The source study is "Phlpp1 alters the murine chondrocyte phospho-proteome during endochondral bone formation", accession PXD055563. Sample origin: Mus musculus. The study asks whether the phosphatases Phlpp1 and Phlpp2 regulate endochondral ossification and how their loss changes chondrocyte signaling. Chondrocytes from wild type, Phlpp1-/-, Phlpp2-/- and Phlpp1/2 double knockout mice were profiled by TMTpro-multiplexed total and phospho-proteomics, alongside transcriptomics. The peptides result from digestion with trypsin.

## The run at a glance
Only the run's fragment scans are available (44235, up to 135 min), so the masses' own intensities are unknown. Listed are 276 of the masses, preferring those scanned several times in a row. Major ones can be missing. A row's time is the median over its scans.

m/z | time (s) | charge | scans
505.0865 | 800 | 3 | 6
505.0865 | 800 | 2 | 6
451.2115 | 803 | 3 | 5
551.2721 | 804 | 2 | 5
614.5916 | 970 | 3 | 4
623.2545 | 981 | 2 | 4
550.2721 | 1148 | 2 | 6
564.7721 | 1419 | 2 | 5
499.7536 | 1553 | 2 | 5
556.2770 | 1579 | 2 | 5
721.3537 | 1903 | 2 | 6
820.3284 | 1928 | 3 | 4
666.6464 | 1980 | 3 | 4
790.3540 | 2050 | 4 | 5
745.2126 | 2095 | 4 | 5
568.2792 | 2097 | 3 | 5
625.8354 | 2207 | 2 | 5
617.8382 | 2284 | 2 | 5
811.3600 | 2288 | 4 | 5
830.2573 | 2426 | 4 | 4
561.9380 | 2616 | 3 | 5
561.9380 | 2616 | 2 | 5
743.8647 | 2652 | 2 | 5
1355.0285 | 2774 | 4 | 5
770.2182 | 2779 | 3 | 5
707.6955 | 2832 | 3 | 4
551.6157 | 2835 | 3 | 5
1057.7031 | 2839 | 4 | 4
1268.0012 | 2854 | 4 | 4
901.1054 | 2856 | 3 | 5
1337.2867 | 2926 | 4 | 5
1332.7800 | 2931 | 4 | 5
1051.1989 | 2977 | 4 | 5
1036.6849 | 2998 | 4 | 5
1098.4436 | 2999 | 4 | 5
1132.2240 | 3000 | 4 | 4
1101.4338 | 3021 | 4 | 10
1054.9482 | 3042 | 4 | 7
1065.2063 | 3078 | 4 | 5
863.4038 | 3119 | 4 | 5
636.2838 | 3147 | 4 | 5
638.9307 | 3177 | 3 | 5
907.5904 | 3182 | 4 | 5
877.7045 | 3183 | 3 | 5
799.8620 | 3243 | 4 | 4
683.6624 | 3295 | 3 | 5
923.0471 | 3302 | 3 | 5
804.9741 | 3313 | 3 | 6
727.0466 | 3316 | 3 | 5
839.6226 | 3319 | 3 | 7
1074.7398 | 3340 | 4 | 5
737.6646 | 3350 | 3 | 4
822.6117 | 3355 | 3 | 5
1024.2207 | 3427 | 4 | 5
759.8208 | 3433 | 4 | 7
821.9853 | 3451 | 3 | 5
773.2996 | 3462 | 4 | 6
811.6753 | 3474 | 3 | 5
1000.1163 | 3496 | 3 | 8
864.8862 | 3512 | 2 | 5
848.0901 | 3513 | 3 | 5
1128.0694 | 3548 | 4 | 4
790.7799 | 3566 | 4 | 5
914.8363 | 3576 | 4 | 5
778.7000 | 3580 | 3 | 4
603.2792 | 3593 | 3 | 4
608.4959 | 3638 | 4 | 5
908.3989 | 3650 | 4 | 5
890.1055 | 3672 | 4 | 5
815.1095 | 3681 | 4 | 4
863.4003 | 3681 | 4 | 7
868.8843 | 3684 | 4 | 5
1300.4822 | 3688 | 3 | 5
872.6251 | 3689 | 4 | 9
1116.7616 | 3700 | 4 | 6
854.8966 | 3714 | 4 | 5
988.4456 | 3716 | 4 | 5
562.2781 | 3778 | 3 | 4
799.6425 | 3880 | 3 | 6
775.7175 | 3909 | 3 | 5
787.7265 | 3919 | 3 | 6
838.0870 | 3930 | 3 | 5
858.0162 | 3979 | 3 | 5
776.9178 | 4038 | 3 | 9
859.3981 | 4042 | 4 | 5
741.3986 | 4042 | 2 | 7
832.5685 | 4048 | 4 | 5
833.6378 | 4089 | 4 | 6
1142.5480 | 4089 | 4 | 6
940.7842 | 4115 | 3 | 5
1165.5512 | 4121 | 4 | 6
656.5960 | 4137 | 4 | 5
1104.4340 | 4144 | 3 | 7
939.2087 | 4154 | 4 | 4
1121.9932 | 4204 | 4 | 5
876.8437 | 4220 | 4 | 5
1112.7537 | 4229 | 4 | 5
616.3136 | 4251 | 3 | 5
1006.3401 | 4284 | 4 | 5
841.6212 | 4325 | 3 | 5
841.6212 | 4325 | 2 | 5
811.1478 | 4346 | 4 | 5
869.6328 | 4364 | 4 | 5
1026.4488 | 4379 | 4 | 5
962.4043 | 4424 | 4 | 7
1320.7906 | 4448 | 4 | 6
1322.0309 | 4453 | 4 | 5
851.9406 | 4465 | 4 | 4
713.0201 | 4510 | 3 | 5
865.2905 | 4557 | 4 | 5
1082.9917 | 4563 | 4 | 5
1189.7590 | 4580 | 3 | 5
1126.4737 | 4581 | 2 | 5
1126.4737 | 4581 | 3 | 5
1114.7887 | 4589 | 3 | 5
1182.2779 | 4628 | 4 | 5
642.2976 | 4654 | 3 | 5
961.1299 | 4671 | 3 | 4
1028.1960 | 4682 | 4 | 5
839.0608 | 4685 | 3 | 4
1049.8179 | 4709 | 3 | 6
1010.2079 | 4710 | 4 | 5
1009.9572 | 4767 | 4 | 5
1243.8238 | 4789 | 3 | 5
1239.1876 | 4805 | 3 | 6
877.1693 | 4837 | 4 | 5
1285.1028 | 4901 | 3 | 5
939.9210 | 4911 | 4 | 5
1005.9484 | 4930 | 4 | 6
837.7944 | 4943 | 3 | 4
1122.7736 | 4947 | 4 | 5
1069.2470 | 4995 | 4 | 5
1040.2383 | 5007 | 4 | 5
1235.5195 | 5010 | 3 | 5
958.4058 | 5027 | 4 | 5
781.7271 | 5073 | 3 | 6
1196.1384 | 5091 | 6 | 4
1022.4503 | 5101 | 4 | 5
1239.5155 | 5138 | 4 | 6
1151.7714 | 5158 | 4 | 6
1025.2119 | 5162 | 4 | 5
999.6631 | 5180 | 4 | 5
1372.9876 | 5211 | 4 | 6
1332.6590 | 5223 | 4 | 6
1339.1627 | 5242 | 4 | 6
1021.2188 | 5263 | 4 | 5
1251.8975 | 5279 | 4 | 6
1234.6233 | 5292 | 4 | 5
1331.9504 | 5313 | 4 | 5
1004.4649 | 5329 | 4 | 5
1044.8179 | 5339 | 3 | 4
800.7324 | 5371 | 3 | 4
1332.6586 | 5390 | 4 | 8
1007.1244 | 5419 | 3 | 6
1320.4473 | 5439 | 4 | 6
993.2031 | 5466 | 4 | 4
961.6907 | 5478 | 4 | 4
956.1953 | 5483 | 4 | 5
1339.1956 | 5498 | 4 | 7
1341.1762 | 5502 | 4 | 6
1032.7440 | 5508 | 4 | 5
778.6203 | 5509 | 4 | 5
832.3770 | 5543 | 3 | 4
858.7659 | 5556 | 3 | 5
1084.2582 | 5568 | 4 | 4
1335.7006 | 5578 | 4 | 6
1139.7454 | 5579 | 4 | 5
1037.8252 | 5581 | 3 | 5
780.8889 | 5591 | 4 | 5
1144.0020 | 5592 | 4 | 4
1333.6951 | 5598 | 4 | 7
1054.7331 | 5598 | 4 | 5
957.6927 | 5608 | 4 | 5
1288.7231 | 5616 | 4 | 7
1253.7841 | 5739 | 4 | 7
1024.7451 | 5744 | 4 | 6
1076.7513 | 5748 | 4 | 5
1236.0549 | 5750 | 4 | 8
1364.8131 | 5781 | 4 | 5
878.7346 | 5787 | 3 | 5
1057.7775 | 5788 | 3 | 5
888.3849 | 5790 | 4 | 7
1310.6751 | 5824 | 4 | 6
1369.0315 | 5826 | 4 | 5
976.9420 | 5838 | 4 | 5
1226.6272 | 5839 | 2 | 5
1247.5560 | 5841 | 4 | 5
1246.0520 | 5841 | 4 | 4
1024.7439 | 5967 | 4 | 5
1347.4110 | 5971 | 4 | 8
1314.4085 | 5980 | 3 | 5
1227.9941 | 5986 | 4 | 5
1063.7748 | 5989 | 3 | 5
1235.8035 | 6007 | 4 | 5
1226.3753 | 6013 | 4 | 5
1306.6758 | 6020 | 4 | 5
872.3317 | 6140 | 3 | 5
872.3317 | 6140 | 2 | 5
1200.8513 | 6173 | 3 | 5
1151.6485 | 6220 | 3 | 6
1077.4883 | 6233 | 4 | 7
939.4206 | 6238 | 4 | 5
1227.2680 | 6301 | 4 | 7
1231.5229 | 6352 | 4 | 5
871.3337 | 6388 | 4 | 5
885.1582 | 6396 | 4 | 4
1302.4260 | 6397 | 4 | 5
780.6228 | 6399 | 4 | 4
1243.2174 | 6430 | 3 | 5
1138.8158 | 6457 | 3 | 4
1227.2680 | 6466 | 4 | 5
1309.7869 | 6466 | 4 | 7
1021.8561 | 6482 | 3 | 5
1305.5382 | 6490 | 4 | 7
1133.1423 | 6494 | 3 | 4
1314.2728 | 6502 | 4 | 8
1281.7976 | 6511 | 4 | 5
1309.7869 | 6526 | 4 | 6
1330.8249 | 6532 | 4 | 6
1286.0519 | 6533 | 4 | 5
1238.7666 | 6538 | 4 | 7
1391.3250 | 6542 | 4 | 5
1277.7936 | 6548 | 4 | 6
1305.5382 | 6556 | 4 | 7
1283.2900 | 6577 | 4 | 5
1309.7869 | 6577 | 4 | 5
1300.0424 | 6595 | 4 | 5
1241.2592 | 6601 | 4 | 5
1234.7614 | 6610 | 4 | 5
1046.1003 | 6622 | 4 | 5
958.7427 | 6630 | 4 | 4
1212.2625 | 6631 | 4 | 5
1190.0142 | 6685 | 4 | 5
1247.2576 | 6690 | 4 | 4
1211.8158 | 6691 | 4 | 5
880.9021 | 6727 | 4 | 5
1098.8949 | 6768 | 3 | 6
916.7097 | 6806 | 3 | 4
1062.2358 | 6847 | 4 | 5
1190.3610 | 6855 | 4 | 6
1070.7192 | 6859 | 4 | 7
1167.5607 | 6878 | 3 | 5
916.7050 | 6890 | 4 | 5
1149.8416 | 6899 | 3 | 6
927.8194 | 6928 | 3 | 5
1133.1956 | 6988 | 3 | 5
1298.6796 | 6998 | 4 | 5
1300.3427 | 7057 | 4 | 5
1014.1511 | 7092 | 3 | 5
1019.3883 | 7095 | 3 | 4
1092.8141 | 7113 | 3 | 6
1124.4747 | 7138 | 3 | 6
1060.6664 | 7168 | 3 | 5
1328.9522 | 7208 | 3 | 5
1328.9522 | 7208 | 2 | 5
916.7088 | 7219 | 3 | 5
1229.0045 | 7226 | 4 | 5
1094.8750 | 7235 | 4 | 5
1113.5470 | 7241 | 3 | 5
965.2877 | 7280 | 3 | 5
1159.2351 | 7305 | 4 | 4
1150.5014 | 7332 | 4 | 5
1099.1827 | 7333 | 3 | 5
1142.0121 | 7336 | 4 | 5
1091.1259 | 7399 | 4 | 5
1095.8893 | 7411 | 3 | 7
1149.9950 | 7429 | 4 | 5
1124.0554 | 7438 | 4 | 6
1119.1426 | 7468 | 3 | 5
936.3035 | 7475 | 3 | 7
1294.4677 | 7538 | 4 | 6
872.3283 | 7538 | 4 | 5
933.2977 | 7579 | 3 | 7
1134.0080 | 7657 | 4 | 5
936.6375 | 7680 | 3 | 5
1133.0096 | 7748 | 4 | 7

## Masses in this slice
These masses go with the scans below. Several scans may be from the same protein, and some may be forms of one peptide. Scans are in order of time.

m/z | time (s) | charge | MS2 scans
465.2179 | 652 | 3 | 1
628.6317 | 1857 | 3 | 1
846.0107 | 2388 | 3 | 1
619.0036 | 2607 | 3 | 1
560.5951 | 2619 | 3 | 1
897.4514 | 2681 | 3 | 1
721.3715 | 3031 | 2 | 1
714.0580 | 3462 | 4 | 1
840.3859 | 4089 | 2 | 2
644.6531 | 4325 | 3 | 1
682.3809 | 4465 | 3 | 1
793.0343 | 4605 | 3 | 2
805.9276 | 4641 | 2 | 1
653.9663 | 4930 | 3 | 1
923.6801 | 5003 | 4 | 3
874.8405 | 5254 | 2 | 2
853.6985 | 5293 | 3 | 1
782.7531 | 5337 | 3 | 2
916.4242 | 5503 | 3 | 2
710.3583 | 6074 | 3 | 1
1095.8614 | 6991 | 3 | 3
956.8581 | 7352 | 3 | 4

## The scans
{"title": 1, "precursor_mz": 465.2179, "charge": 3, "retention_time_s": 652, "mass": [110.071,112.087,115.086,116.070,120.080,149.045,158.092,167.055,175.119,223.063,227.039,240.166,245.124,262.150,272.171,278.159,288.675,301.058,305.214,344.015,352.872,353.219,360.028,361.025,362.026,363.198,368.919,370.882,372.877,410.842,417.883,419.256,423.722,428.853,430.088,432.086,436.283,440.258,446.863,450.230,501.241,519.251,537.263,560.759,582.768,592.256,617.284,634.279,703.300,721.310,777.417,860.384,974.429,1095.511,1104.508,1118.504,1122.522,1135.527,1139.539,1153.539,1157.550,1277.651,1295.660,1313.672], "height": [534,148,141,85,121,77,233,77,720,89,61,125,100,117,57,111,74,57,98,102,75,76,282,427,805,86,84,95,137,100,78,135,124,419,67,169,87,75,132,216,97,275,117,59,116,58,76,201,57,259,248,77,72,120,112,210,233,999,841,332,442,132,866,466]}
Best match: [TMTpro]-NRSDS[Phospho]STSR, probability 0.98
Peaks accounted for:
112.09 imm R-NH3
158.09 y1-NH3
175.12 y1
245.12 y2-NH3
262.15 y2
305.21 cleaved tag
363.20 y3
419.26 b1
423.72 b5-H3PO4 2+
450.23 y4
519.25 y5-H3PO4
634.28 y6-H3PO4
721.31 y7-H3PO4
777.42 b4

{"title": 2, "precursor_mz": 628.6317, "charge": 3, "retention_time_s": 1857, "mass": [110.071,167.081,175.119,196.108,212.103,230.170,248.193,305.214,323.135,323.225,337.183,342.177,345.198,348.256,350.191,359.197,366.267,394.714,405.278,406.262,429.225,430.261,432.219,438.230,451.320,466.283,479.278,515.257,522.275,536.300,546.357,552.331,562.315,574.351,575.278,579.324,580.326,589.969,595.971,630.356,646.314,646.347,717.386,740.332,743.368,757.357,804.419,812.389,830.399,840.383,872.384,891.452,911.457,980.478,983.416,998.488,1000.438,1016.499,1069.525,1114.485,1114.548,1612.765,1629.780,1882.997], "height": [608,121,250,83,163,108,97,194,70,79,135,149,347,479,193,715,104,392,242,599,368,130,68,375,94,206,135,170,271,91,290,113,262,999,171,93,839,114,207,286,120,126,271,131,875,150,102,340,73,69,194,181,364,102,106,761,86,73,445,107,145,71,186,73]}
Best match: [TMTpro]-SSTHASVS[Phospho]PASEPSR, probability 0.90; or [TMTpro]-SSTHAS[Phospho]VSPASEPSR, probability 0.05
Peaks accounted for (top candidate):
110.07 imm H
175.12 y1
305.21 cleaved tag
342.18 y3-NH3
350.19 b4-H2O 2+
394.71 b5 2+
429.23 b6-H2O 2+
438.23 b6 2+
479.28 b2
522.28 b8-H3PO4 2+
552.33 a3
562.32 b3-H2O
575.28 y5
580.33 b3
595.97 prec-H3PO4 3+
646.31 y6
717.39 b4
743.37 y7
812.39 y8-H3PO4
911.46 y9-H3PO4
998.49 y10-H3PO4
1069.53 y11-H3PO4

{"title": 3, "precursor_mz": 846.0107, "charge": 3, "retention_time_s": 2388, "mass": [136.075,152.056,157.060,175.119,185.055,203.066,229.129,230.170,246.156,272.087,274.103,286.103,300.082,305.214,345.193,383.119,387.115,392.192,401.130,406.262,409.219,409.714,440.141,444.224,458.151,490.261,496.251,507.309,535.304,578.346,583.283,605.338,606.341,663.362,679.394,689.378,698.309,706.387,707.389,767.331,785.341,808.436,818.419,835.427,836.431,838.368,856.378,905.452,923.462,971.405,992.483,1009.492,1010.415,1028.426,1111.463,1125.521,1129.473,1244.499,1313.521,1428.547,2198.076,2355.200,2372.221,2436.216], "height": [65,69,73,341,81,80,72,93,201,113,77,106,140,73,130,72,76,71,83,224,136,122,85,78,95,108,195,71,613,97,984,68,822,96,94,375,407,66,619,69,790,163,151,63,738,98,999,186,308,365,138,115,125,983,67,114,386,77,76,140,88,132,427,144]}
Best match: [TMTpro]-TEATESSDS[Phospho]DTGDASDSSYAR, probability 0.98
Peaks accounted for:
136.08 imm Y
175.12 y1
185.06 internal-SD-H2O
203.07 internal-SD
229.13 y2-NH3
246.16 y2
274.10 internal-DTG
305.21 cleaved tag
392.19 y3-NH3
406.26 b1
409.22 y3
496.25 y4
507.31 a2
535.30 b2
578.35 a3
583.28 y5
606.34 b3
679.39 a4
689.38 b4-H2O
698.31 y6
707.39 b4
767.33 y7-H2O
785.34 y7
808.44 a5
818.42 b5-H2O
836.43 b5
838.37 y8-H2O
856.38 y8
905.45 b6-H2O
923.46 b6
971.41 y9
992.48 b7-H2O
1010.42 y10-H2O
1028.43 y10
1111.46 y11-H2O
1125.52 b8
1129.47 y11
1244.50 y12
1313.52 y13-H3PO4
1428.55 y14-H3PO4

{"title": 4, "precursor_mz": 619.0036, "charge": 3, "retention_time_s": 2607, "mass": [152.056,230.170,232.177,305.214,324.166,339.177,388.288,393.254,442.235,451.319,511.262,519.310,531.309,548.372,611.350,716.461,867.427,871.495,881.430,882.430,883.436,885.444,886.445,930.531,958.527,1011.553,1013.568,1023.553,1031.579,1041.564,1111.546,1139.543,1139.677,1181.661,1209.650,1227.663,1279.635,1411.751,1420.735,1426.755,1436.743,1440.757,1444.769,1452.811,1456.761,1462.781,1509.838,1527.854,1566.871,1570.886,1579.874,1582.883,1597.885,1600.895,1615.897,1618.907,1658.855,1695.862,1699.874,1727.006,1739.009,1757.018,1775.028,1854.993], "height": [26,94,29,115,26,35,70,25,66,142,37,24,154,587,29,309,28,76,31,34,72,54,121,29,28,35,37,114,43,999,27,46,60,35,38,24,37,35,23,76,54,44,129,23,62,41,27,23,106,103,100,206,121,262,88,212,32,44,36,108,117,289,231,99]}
Best match: [TMTpro]-PEPSRST[Phospho]PAPK[TMTpro], probability 0.95
Peaks accounted for:
305.21 cleaved tag
442.24 y9 3+
451.32 y1
531.31 b2
548.37 y2
716.46 y4
871.50 b5
930.53 a6
958.53 b6
1041.56 b7-H3PO4
1111.55 a7
1139.54 b7
1209.65 b9-H3PO4
1854.99 prec

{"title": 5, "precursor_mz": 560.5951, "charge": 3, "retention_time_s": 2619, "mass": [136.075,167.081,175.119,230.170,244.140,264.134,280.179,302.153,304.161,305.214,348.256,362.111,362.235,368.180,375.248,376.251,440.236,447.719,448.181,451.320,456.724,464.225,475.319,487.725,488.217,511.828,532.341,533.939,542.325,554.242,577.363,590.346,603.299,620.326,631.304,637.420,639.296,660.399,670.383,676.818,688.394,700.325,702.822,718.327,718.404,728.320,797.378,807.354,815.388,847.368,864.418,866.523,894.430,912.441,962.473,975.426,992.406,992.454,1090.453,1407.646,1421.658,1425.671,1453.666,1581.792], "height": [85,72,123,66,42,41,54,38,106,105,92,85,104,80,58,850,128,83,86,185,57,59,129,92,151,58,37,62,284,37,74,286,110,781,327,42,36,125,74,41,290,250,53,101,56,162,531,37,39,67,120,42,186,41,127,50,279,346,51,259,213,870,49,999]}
Best match: [TMTpro]-GLDQEDYGRS[Phospho]R, probability 0.99
Peaks accounted for:
136.08 imm Y
175.12 y1
244.14 y2-H3PO4
305.21 cleaved tag
362.24 b1
368.18 y6-H3PO4 2+
475.32 b2
554.24 y9-H3PO4 2+
590.35 b3
620.33 y5-H3PO4
718.40 b4
962.47 b6
992.45 y8-H3PO4

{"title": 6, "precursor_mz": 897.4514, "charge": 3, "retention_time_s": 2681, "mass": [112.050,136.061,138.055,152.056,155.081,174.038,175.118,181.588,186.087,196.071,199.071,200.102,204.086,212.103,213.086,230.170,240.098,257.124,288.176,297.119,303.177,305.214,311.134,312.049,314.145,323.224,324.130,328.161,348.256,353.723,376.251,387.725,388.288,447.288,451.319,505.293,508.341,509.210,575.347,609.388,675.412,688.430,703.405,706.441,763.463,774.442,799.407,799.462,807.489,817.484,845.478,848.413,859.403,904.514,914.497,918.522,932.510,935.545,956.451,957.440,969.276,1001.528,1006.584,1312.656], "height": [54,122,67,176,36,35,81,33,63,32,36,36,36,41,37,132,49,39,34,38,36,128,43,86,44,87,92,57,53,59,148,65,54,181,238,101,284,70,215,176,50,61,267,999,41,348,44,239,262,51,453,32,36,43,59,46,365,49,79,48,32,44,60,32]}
Best match: [TMTpro]-AAQQAASSS[Phospho]GQGQQAQTPTGK[TMTpro], probability 0.65; or [TMTpro]-AAQQAASS[Phospho]SGQGQQAQTPTGK[TMTpro], probability 0.25
Peaks accounted for (top candidate):
186.09 internal-GQ
200.10 internal-AQ
257.12 internal-QQ
305.21 cleaved tag
314.15 internal-QGQ
328.16 internal-AQQ
348.26 a1
353.72 y4 2+
376.25 b1
447.29 b2
451.32 y1
508.34 y2
575.35 b3
609.39 y3
675.41 a4
688.43 y4-H2O
703.41 b4
706.44 y4
774.44 b5
807.49 y5
817.48 a6
845.48 b6
904.51 a7
914.50 b7-H2O
918.52 y6-NH3
932.51 b7
935.55 y6
1001.53 b8-H2O
1006.58 y7

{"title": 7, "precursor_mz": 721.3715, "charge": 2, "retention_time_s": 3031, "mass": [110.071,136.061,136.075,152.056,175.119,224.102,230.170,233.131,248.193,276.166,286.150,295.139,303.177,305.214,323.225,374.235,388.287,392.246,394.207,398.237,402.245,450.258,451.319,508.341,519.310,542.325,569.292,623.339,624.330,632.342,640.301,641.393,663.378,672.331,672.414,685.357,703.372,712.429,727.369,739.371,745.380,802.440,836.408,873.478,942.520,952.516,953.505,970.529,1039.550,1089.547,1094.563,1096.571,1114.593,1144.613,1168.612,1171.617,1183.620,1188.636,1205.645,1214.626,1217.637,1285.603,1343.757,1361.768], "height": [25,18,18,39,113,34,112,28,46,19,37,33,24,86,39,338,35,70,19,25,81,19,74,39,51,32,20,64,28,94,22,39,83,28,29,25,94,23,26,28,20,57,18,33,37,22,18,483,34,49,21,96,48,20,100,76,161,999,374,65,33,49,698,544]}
Best match: [TMTpro]-S[Phospho]PAVATEVQR, probability 0.99
Peaks accounted for:
175.12 y1
286.15 y2-NH3
303.18 y2
305.21 cleaved tag
402.25 y3
542.33 b3-H3PO4
569.29 internal-PAVATE
640.30 b3
641.39 b4-H3PO4
685.36 y6-H2O
703.37 y6
712.43 b5-H3PO4
739.37 b4
802.44 y7
873.48 y8
942.52 b7-H3PO4
952.52 y9-H2O
953.51 y9-NH3
970.53 y9

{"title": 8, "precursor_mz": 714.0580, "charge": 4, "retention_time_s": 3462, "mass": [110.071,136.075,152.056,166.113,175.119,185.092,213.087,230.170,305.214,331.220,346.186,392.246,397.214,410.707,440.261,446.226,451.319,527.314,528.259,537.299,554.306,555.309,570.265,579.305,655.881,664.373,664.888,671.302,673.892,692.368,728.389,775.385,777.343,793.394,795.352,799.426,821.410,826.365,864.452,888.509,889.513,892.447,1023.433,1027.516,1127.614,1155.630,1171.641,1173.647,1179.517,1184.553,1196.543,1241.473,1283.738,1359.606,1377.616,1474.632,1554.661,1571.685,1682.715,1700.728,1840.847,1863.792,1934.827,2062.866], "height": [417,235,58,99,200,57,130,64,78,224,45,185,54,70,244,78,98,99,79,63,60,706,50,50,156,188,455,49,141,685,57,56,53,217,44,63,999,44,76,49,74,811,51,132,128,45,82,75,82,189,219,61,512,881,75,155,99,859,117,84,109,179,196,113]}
Best match: [TMTpro]-SYHEAYEPDYGGGYS[Phospho]PSYDRR, probability 0.95; or [TMTpro]-SYHEAYEPDYGGGYSPS[Phospho]YDRR, probability 0.05
Peaks accounted for (top candidate):
110.07 imm H
136.08 imm Y
166.11 y2 2+
175.12 y1
185.09 internal-PS
213.09 internal-PD
305.21 cleaved tag
331.22 y2
392.25 b1
527.31 a2
528.26 b6 2+
537.30 b2-H2O
555.31 b2
570.27 y10-H3PO4 2+
664.37 a3
692.37 b3
775.39 y6-H2O
793.39 y6
821.41 b4
864.45 a5
892.45 b5
1184.55 b7
1196.54 y11-H3PO4
1359.61 y12-H3PO4
1474.63 y13-H3PO4
1571.69 y14-H3PO4
1700.73 y15-H3PO4
1863.79 y16-H3PO4
1934.83 y17-H3PO4

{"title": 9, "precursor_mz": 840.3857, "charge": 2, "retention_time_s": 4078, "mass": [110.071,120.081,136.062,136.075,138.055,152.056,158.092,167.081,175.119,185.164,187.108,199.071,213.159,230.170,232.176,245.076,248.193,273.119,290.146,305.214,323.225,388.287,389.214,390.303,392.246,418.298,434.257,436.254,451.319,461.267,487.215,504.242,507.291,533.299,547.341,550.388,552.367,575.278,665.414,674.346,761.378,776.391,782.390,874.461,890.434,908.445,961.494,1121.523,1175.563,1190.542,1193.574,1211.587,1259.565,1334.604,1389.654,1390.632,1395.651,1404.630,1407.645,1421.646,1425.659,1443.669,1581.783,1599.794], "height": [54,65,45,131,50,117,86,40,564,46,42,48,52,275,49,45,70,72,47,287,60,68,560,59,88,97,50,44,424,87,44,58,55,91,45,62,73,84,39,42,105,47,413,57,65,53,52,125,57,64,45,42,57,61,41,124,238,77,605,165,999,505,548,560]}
Best match: [TMTpro]-SS[Phospho]C[Carbamidomethyl]SLSVADVDR, probability 0.99
Peaks accounted for:
158.09 y1-NH3
175.12 y1
273.12 y2-NH3
290.15 y2
305.21 cleaved tag
389.21 y3
392.25 b1
461.27 b2-H3PO4
487.22 y4-NH3
504.24 y4
575.28 y5
674.35 y6
761.38 y7
874.46 y8
908.45 b6-H3PO4
961.49 y9
1121.52 y10
1190.54 y11-H3PO4
1193.57 b9-H3PO4
1390.63 b10

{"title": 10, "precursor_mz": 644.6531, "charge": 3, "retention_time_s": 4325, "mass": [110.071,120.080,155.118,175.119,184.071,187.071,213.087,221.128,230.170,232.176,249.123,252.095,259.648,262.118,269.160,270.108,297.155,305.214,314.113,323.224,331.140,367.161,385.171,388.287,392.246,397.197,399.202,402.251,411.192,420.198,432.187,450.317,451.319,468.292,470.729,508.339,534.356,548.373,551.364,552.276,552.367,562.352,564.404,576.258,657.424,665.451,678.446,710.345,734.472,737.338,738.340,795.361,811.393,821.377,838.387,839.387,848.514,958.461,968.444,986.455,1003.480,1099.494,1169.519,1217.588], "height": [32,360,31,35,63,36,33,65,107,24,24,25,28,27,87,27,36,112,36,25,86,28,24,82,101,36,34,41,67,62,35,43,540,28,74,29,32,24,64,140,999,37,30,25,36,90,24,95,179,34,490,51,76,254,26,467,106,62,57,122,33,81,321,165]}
Best match: [TMTpro]-SC[Carbamidomethyl]GETFNS[Phospho]ITK[TMTpro], probability 0.99
Peaks accounted for:
120.08 imm F
187.07 internal-GE
221.13 internal-TF-CO
249.12 internal-TF
262.12 internal-FN
305.21 cleaved tag
392.25 b1
451.32 y1
534.36 y2-H2O
552.28 b2
552.37 y2
665.45 y3
710.35 a4
734.47 y4-H3PO4
738.34 b4
811.39 a5
821.38 b5-H2O
839.39 b5
848.51 y5-H3PO4
958.46 a6
968.44 b6-H2O
986.46 b6
1169.52 b8-H3PO4

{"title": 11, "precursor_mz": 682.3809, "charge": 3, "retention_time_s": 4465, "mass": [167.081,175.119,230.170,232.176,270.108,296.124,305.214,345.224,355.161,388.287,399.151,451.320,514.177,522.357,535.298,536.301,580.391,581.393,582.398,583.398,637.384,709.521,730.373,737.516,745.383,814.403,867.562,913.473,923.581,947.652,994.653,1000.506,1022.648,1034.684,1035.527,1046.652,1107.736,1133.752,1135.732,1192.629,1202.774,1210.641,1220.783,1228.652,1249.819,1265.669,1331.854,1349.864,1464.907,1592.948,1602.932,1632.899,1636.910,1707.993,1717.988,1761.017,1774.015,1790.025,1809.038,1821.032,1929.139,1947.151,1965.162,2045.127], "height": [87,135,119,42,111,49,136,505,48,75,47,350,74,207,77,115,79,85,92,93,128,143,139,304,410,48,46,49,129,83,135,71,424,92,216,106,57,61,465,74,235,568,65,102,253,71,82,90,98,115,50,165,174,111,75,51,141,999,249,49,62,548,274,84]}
Best match: [TMTpro]-K[TMTpro]PLSVS[Phospho]PSTDGLR, probability 0.98
Peaks accounted for:
175.12 y1
305.21 cleaved tag
345.22 y3
709.52 a1
737.52 b1
745.38 y7
814.40 y8-H3PO4
913.47 y9-H3PO4
947.65 b3
1000.51 y10-H3PO4
1034.68 b4
1133.75 b5
1202.77 b6-H3PO4
1210.64 y12-H3PO4
1602.93 b10-H3PO4
2045.13 prec

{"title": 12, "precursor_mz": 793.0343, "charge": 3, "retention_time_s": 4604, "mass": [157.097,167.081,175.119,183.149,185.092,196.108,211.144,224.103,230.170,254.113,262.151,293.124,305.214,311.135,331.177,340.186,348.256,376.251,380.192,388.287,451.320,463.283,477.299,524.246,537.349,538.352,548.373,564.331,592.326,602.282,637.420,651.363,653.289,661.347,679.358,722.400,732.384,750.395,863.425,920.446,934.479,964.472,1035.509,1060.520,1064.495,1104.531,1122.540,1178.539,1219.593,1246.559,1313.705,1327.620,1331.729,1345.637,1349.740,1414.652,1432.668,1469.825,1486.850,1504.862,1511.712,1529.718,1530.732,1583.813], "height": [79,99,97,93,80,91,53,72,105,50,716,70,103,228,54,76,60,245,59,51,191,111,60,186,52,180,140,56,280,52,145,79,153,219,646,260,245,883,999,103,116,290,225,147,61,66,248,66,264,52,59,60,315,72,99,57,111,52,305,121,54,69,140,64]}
Best match: [TMTpro]-ASESAPSGS[Phospho]PSATPLEFDSR, probability 0.98
Peaks accounted for:
157.10 internal-PS-CO
167.08 internal-PS-H2O
175.12 y1
183.15 internal-PL-CO
185.09 internal-PS
211.14 internal-PL
254.11 y4-NH3 2+
262.15 y2
305.21 cleaved tag
340.19 internal-PLE
348.26 a1
376.25 b1
463.28 b2
524.25 y4
564.33 a3
592.33 b3
602.28 internal-PLEFD
651.36 a4
653.29 y5
661.35 b4-H2O
679.36 b4
722.40 a5
732.38 b5-H2O
750.40 b5
863.43 y7
934.48 b7
964.47 y8
1035.51 y9
1060.52 b9-H3PO4
1104.53 y10-H2O
1122.54 y10
1219.59 y11
1345.64 y13-H3PO4
1432.67 y14-H3PO4
1529.72 y15-H3PO4

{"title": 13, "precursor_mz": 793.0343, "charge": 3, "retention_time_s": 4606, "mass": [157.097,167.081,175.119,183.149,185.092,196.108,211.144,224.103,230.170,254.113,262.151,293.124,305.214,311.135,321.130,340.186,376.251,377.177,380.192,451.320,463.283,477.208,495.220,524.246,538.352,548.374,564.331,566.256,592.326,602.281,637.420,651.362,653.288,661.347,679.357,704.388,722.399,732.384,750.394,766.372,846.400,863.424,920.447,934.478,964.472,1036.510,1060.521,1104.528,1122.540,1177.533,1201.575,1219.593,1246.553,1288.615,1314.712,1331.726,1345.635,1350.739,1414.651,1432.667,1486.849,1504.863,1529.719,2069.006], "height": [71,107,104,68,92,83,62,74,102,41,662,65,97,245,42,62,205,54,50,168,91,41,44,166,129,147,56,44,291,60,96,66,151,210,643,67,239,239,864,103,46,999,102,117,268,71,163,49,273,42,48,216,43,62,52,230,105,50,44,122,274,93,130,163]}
Same precursor as scan 12 and at about the same time. Shared peaks include that scan's y1, y2, y4, y5, y7, y8, y10 and y11.
Best match: [TMTpro]-ASESAPSGS[Phospho]PSATPLEFDSR, probability 0.99
Peaks accounted for:
157.10 internal-PS-CO
167.08 internal-PS-H2O
175.12 y1
183.15 internal-PL-CO
185.09 internal-PS
211.14 internal-PL
254.11 y4-NH3 2+
262.15 y2
305.21 cleaved tag
340.19 internal-PLE
376.25 b1
377.18 y3
463.28 b2
524.25 y4
564.33 a3
592.33 b3
602.28 internal-PLEFD
651.36 a4
653.29 y5
661.35 b4-H2O
679.36 b4
722.40 a5
732.38 b5-H2O
750.39 b5
766.37 y6
846.40 y7-NH3
863.42 y7
934.48 b7
964.47 y8
1060.52 b9-H3PO4
1104.53 y10-H2O
1122.54 y10
1201.58 y11-H2O
1219.59 y11
1288.62 y12-H3PO4
1345.64 y13-H3PO4
1432.67 y14-H3PO4
1529.72 y15-H3PO4

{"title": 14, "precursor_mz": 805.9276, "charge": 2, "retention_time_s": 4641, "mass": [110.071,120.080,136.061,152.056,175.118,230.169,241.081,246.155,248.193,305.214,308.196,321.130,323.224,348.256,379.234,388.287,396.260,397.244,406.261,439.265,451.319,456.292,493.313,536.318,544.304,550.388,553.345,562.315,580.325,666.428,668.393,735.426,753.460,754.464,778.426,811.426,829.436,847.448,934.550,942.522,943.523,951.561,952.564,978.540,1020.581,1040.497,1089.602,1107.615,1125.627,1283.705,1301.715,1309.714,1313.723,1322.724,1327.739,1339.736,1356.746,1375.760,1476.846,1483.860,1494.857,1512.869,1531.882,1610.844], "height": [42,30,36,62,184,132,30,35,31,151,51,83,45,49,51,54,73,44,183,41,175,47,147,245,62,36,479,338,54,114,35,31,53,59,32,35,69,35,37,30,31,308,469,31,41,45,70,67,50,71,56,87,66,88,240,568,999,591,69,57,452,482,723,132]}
Best match: [TMTpro]-TSS[Phospho]PTSLPPLAR, probability 0.90; or [TMTpro]-TS[Phospho]SPTSLPPLAR, probability 0.05
Peaks accounted for (top candidate):
175.12 y1
246.16 y2
305.21 cleaved tag
308.20 internal-LPP
379.23 internal-PPLA
406.26 b1
439.27 y4-NH3
456.29 y4
536.32 y5-NH3
553.35 y5
562.32 b3-H3PO4
666.43 y6
753.46 y7
847.45 b6-H3PO4
951.56 y9
1020.58 y10-H3PO4
1040.50 b7-H2O
1107.62 y11-H3PO4
1610.84 prec

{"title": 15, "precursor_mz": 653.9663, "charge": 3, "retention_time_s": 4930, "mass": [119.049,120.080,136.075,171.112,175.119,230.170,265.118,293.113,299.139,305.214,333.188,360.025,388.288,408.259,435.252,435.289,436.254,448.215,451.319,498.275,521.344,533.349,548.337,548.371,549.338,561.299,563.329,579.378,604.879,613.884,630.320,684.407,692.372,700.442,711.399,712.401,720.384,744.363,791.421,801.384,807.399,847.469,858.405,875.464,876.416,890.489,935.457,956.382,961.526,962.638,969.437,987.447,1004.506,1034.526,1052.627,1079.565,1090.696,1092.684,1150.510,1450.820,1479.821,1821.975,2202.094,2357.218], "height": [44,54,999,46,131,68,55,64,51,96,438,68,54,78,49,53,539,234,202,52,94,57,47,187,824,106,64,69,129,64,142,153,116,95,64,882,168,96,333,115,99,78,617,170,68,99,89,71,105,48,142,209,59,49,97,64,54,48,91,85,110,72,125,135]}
Best match: [TMTpro]-MIYYEGGNS[Phospho]LDGTR, probability 0.99
Peaks accounted for:
136.08 imm Y
175.12 y1
265.12 internal-YE-CO
293.11 internal-YE
305.21 cleaved tag
333.19 y3
408.26 a1
436.25 b1
448.22 y4
521.34 a2
549.34 b2
561.30 y5
630.32 y6-H3PO4
684.41 a3
712.40 b3
744.36 y7-H3PO4
801.38 y8-H3PO4
847.47 a4
858.41 y9-H3PO4
875.46 b4
956.38 y9
987.45 y10-H3PO4
1004.51 b5
1150.51 y11-H3PO4

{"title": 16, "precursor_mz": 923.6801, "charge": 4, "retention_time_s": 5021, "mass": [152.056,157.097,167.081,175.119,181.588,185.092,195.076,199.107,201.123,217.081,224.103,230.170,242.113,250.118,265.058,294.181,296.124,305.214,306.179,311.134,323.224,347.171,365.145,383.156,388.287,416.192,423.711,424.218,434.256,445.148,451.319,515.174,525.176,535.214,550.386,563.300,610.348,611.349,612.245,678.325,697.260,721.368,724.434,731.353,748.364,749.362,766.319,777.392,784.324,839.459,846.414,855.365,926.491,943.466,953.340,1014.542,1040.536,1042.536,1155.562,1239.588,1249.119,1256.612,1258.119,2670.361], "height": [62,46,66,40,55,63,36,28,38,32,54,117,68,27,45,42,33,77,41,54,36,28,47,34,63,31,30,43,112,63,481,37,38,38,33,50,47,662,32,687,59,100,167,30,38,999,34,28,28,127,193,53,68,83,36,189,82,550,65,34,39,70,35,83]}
Best match: [TMTpro]-EEDAPPVPS[Phospho]PTSC[Carbamidomethyl]TAASGPSLTDNSDIC[Carbamidomethyl]K[TMTpro], probability 0.65; or [TMTpro]-EEDAPPVPSPTS[Phospho]C[Carbamidomethyl]TAASGPSLTDNSDIC[Carbamidomethyl]K[TMTpro], probability 0.10; or [TMTpro]-EEDAPPVPSPTSC[Carbamidomethyl]TAAS[Phospho]GPSLTDNSDIC[Carbamidomethyl]K[TMTpro], probability 0.10; or [TMTpro]-EEDAPPVPSPTSC[Carbamidomethyl]T[Phospho]AASGPSLTDNSDIC[Carbamidomethyl]K[TMTpro], probability 0.05
Peaks accounted for (top candidate):
157.10 internal-PS-CO
167.08 internal-PS-H2O
185.09 internal-PS
199.11 internal-PT
201.12 internal-SL
217.08 internal-TD
224.10 internal-SGP-H2O
242.11 internal-SGP
265.06 internal-PS[Phospho]
294.18 internal-PPV
305.21 cleaved tag
306.18 y2 2+
434.26 b1
451.32 y1
563.30 b2
611.35 y2
678.33 b3
721.37 a4
724.43 y3
731.35 b4-H2O
749.36 b4
777.39 y11 2+
839.46 y4
846.41 b5
926.49 y5
943.47 b6
1014.54 a7
1040.54 y6
1042.54 b7
1155.56 y7
1239.59 y8-NH3
1256.61 y8

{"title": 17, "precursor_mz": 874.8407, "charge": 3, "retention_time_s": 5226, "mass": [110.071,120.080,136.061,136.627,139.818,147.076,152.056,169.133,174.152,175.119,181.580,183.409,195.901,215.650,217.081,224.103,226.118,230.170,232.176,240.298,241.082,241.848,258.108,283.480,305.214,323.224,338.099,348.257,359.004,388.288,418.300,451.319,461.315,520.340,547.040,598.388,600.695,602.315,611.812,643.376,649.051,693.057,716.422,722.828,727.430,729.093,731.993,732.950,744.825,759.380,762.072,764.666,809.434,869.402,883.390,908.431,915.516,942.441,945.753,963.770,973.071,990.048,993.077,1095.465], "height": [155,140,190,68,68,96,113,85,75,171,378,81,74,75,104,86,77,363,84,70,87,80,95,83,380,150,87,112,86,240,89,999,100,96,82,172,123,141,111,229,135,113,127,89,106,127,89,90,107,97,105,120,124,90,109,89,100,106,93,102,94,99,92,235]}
Best match: no confident match

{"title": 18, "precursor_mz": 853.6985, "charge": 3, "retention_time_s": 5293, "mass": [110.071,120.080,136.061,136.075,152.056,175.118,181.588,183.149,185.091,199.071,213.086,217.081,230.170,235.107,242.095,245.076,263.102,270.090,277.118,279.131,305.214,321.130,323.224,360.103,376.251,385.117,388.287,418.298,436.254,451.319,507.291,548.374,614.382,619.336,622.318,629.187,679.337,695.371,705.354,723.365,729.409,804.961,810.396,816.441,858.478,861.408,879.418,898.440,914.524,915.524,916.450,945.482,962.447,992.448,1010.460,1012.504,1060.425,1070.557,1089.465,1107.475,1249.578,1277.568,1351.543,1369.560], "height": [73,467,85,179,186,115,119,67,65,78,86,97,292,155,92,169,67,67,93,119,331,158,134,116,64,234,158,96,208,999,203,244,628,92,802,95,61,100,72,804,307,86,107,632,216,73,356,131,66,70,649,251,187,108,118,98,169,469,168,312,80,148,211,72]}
Best match: [TMTpro]-MADTSS[Phospho]MDEDFESDYK[TMTpro], probability 0.95
Peaks accounted for:
120.08 imm F
136.08 imm Y
199.07 internal-DT-H2O
217.08 internal-DT
235.11 internal-DF-CO
245.08 internal-DE
263.10 internal-DF
277.12 internal-FE
305.21 cleaved tag
360.10 internal-DED
436.25 b1
451.32 y1
507.29 b2
614.38 y2
622.32 b3
695.37 a4
705.35 b4-H2O
723.37 b4
729.41 y3
810.40 b5
816.44 y4
879.42 b6-H3PO4
945.48 y5
1010.46 b7-H3PO4
1369.56 b10-H3PO4

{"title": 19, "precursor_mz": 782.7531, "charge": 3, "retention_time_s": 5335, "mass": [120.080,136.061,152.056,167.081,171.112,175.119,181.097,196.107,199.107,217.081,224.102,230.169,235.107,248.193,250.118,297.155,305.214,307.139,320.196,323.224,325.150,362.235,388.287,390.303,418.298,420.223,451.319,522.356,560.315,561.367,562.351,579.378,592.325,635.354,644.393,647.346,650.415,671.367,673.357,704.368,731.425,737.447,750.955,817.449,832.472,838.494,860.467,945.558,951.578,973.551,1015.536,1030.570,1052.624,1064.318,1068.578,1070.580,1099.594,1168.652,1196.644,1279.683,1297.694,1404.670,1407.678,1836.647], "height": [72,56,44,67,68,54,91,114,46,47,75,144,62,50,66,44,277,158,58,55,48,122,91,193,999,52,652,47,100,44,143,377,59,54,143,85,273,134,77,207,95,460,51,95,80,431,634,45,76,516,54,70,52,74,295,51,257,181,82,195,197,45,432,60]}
Best match: [TMTpro]-IPESELGS[Phospho]PTLTSAQK[TMTpro], probability 0.99
Peaks accounted for:
171.11 internal-LG
181.10 internal-PT-H2O
199.11 internal-PT
217.08 internal-ES
305.21 cleaved tag
390.30 a1
418.30 b1
451.32 y1
561.37 y2-H2O
562.35 y2-NH3
579.38 y2
644.39 b3
650.42 y3
731.43 b4
737.45 y4
832.47 a5
838.49 y5
860.47 b5
945.56 a6
951.58 y6
973.55 b6
1030.57 b7
1052.62 y7
1099.59 b8-H3PO4
1196.64 b9-H3PO4
1297.69 b10-H3PO4

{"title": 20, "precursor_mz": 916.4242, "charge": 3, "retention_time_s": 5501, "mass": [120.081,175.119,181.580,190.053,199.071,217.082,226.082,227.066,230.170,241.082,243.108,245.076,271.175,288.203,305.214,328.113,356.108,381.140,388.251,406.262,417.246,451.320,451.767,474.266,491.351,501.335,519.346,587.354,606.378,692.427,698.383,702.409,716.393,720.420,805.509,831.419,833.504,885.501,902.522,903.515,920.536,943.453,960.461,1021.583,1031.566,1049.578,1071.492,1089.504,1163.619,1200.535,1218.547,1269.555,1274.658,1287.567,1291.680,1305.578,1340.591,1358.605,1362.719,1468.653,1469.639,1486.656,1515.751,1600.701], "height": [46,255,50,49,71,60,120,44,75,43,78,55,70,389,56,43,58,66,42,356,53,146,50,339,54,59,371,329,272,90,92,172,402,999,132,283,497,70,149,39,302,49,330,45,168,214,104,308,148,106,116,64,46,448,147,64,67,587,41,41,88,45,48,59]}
Best match: [TMTpro]-TISNLSENQAS[Phospho]EEEDELGELR, probability 0.99
Peaks accounted for:
175.12 y1
199.07 internal-SE-H2O
217.08 internal-SE
227.07 internal-ED-H2O
243.11 internal-NQ
245.08 internal-ED
271.18 y2-NH3
288.20 y2
305.21 cleaved tag
406.26 b1
417.25 y3
474.27 y4
491.35 a2
501.34 b2-H2O
519.35 b2
587.35 y5
606.38 b3
692.43 a4
698.38 y6-H2O
702.41 b4-H2O
716.39 y6
720.42 b4
805.51 a5
831.42 y7
833.50 b5
902.52 b6-H2O
903.52 b6-NH3
920.54 b6
960.46 y8
1021.58 a7
1031.57 b7-H2O
1049.58 b7
1071.49 y9-H2O
1089.50 y9
1163.62 b8
1200.54 y10-H2O
1218.55 y10
1274.66 b9-NH3
1287.57 y11-H3PO4
1291.68 b9
1358.61 y12-H3PO4
1362.72 b10
1486.66 y13-H3PO4
1600.70 y14-H3PO4

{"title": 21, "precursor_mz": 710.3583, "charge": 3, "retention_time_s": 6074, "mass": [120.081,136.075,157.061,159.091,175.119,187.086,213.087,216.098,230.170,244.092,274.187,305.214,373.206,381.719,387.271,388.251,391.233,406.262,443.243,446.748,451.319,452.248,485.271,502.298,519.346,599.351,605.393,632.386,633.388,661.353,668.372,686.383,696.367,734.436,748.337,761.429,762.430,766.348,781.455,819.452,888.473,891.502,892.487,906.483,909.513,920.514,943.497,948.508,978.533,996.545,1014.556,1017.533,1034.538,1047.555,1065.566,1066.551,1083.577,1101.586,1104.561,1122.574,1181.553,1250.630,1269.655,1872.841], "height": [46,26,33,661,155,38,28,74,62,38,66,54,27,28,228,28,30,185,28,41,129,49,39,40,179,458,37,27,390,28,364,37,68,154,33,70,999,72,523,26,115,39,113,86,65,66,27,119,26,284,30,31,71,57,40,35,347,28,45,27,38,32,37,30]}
Best match: [TMTpro]-TLNEWSSQIS[Phospho]PDLVR, probability 0.99
Peaks accounted for:
159.09 imm W
175.12 y1
213.09 internal-PD
216.10 internal-SQ
244.09 internal-NE
274.19 y2
305.21 cleaved tag
387.27 y3
391.23 y7-H3PO4 2+
406.26 b1
485.27 y4-NH3
502.30 y4
519.35 b2
599.35 y5
605.39 a3
633.39 b3
668.37 y6-H3PO4
734.44 a4
748.34 y6-H2O
762.43 b4
766.35 y6
781.46 y7-H3PO4
909.51 y8-H3PO4
920.51 a5
948.51 b5
996.55 y9-H3PO4
1017.53 b6-H2O
1083.58 y10-H3PO4
1104.56 b7-H2O
1122.57 b7
1181.55 y10
1250.63 b8
1269.66 y11-H3PO4

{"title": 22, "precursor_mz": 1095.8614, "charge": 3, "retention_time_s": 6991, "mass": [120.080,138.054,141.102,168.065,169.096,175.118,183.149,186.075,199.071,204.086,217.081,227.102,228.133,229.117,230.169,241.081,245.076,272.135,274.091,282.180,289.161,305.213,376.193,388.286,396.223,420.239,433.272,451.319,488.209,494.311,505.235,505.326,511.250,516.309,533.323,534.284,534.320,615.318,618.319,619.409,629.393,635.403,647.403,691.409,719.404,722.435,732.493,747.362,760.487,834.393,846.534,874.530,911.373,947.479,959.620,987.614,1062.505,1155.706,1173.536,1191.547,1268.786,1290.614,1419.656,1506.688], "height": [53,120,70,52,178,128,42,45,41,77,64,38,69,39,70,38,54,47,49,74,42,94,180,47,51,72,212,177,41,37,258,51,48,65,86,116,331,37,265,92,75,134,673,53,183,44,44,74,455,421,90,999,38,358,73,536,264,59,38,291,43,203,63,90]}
Best match: [TMTpro]-QTLINIPALNDS[Phospho]DSEVEDISEIESNR, probability 0.95
Peaks accounted for:
141.10 internal-PA-CO
169.10 internal-PA
175.12 y1
199.07 internal-SE-H2O
217.08 internal-SE
228.13 internal-IN
229.12 internal-EV
245.08 internal-ED
272.14 y2-NH3
282.18 internal-IPA
289.16 y2
305.21 cleaved tag
376.19 y3
396.22 internal-NIPA
433.27 b1
488.21 y4-NH3
505.24 y4
511.25 internal-PALND
516.31 b2-H2O
534.32 b2
618.32 y5
619.41 a3
629.39 b3-H2O
647.40 b3
732.49 a4
747.36 y6
760.49 b4
834.39 y7
846.53 a5
874.53 b5
947.48 y8
959.62 a6
987.61 b6
1062.51 y9
1155.71 b8
1173.54 y10-H2O
1191.55 y10
1268.79 b9
1290.61 y11
1419.66 y12
1506.69 y13

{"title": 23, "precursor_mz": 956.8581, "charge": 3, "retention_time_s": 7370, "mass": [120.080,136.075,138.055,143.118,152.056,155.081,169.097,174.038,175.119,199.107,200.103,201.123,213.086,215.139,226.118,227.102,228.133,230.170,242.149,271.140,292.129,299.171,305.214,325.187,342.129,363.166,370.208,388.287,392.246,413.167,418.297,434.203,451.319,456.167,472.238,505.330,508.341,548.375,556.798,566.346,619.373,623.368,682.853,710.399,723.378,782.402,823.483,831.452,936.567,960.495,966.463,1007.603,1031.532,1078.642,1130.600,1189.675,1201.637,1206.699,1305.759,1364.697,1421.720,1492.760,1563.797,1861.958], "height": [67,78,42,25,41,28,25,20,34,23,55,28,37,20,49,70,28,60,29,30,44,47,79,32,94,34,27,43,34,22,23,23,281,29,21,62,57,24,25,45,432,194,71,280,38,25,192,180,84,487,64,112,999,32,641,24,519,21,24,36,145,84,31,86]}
Best match: [TMTpro]-SINPDEAVAYGAAVQAAILSGDK[TMTpro], probability 0.99
Peaks accounted for:
136.08 imm Y
200.10 internal-QA
201.12 internal-LS
213.09 internal-PD
228.13 internal-IN
242.15 internal-AVA
271.14 internal-QAA
292.13 internal-AYG
299.17 internal-AVQ
305.21 cleaved tag
325.19 internal-INP
342.13 internal-PDE
363.17 internal-AYGA
370.21 internal-AAVQ
392.25 b1
413.17 internal-PDEA
451.32 y1
505.33 b2
566.35 y2
619.37 b3
623.37 y3
710.40 y4
823.48 y5
831.45 b5
936.57 y6
960.50 b6
1007.60 y7
1031.53 b7
1078.64 y8
1130.60 b8
1189.68 y9-NH3
1201.64 b9
1206.70 y9
1305.76 y10
1364.70 b10
1421.72 b11
1492.76 b12
1563.80 b13
1861.96 b16

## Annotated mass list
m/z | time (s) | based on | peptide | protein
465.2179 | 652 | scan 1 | [TMTpro]-NRSDS[Phospho]STSR | Zc3hav1
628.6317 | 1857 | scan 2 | [TMTpro]-SSTHASVS[Phospho]PASEPSR (site uncertain) | Zc3hav1
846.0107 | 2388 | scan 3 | [TMTpro]-TEATESSDS[Phospho]DTGDASDSSYAR | Zgpat
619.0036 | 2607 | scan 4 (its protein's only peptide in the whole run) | [TMTpro]-PEPSRST[Phospho]PAPK[TMTpro] | H2bu2 (rests on one peptide)
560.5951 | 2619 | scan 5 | [TMTpro]-GLDQEDYGRS[Phospho]R | Tjp2
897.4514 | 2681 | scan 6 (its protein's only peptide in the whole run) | [TMTpro]-AAQQAASSS[Phospho]GQGQQAQTPTGK[TMTpro] (site uncertain) | Csnk1a1 (rests on one peptide)
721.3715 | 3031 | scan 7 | [TMTpro]-S[Phospho]PAVATEVQR | Eif4g3
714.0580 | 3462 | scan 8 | [TMTpro]-SYHEAYEPDYGGGYS[Phospho]PSYDRR (site uncertain) | Tjp2
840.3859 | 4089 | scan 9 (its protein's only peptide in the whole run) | [TMTpro]-SS[Phospho]C[Carbamidomethyl]SLSVADVDR | Mcc (rests on one peptide)
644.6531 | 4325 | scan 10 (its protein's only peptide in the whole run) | [TMTpro]-SC[Carbamidomethyl]GETFNS[Phospho]ITK[TMTpro] | Fgd3 (rests on one peptide)
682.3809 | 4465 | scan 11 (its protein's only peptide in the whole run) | [TMTpro]-K[TMTpro]PLSVS[Phospho]PSTDGLR | Sorbs2 (or a close relative) (rests on one peptide)
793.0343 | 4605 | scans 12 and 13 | [TMTpro]-ASESAPSGS[Phospho]PSATPLEFDSR | a variant or close relative of Eif4g3
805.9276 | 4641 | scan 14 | [TMTpro]-TSS[Phospho]PTSLPPLAR (site uncertain) | Eif4g3
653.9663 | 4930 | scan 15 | [TMTpro]-MIYYEGGNS[Phospho]LDGTR | Zfp62
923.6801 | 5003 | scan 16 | [TMTpro]-EEDAPPVPS[Phospho]PTSC[Carbamidomethyl]TAASGPSLTDNSDIC[Carbamidomethyl]K[TMTpro] (site uncertain) | Eif4g3
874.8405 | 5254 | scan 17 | unknown | -
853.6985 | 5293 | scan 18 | [TMTpro]-MADTSS[Phospho]MDEDFESDYK[TMTpro] | Usp32
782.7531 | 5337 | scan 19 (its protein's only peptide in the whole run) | [TMTpro]-IPESELGS[Phospho]PTLTSAQK[TMTpro] | Tanc2 (rests on one peptide)
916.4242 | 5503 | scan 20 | [TMTpro]-TISNLSENQAS[Phospho]EEEDELGELR | Ppp1r1b
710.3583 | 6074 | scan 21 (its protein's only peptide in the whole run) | [TMTpro]-TLNEWSSQIS[Phospho]PDLVR | Gclm (rests on one peptide)
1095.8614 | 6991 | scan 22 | [TMTpro]-QTLINIPALNDS[Phospho]DSEVEDISEIESNR | Tjp2
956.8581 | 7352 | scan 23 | [TMTpro]-SINPDEAVAYGAAVQAAILSGDK[TMTpro] | Hspa8

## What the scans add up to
- Scans 1 and 2: 2 peptides of Zinc finger CCCH-type antiviral protein 1 (Zc3hav1, Q3UPF5). These scans cover residues 340-348 and 557-571 of its 946 residues.
- Scans 5, 8 and 22: 3 peptides of Tight junction protein 2 (Tjp2, Q9Z0U1). These scans cover residues 177-187, 225-245 and 367-392 of its 1167 residues.
- Scans 7, 12, 13, 14 and 16: 4 peptides of Eukaryotic translation initiation factor 4 gamma 3 (Eif4g3, Q80XI3) or of its close relatives.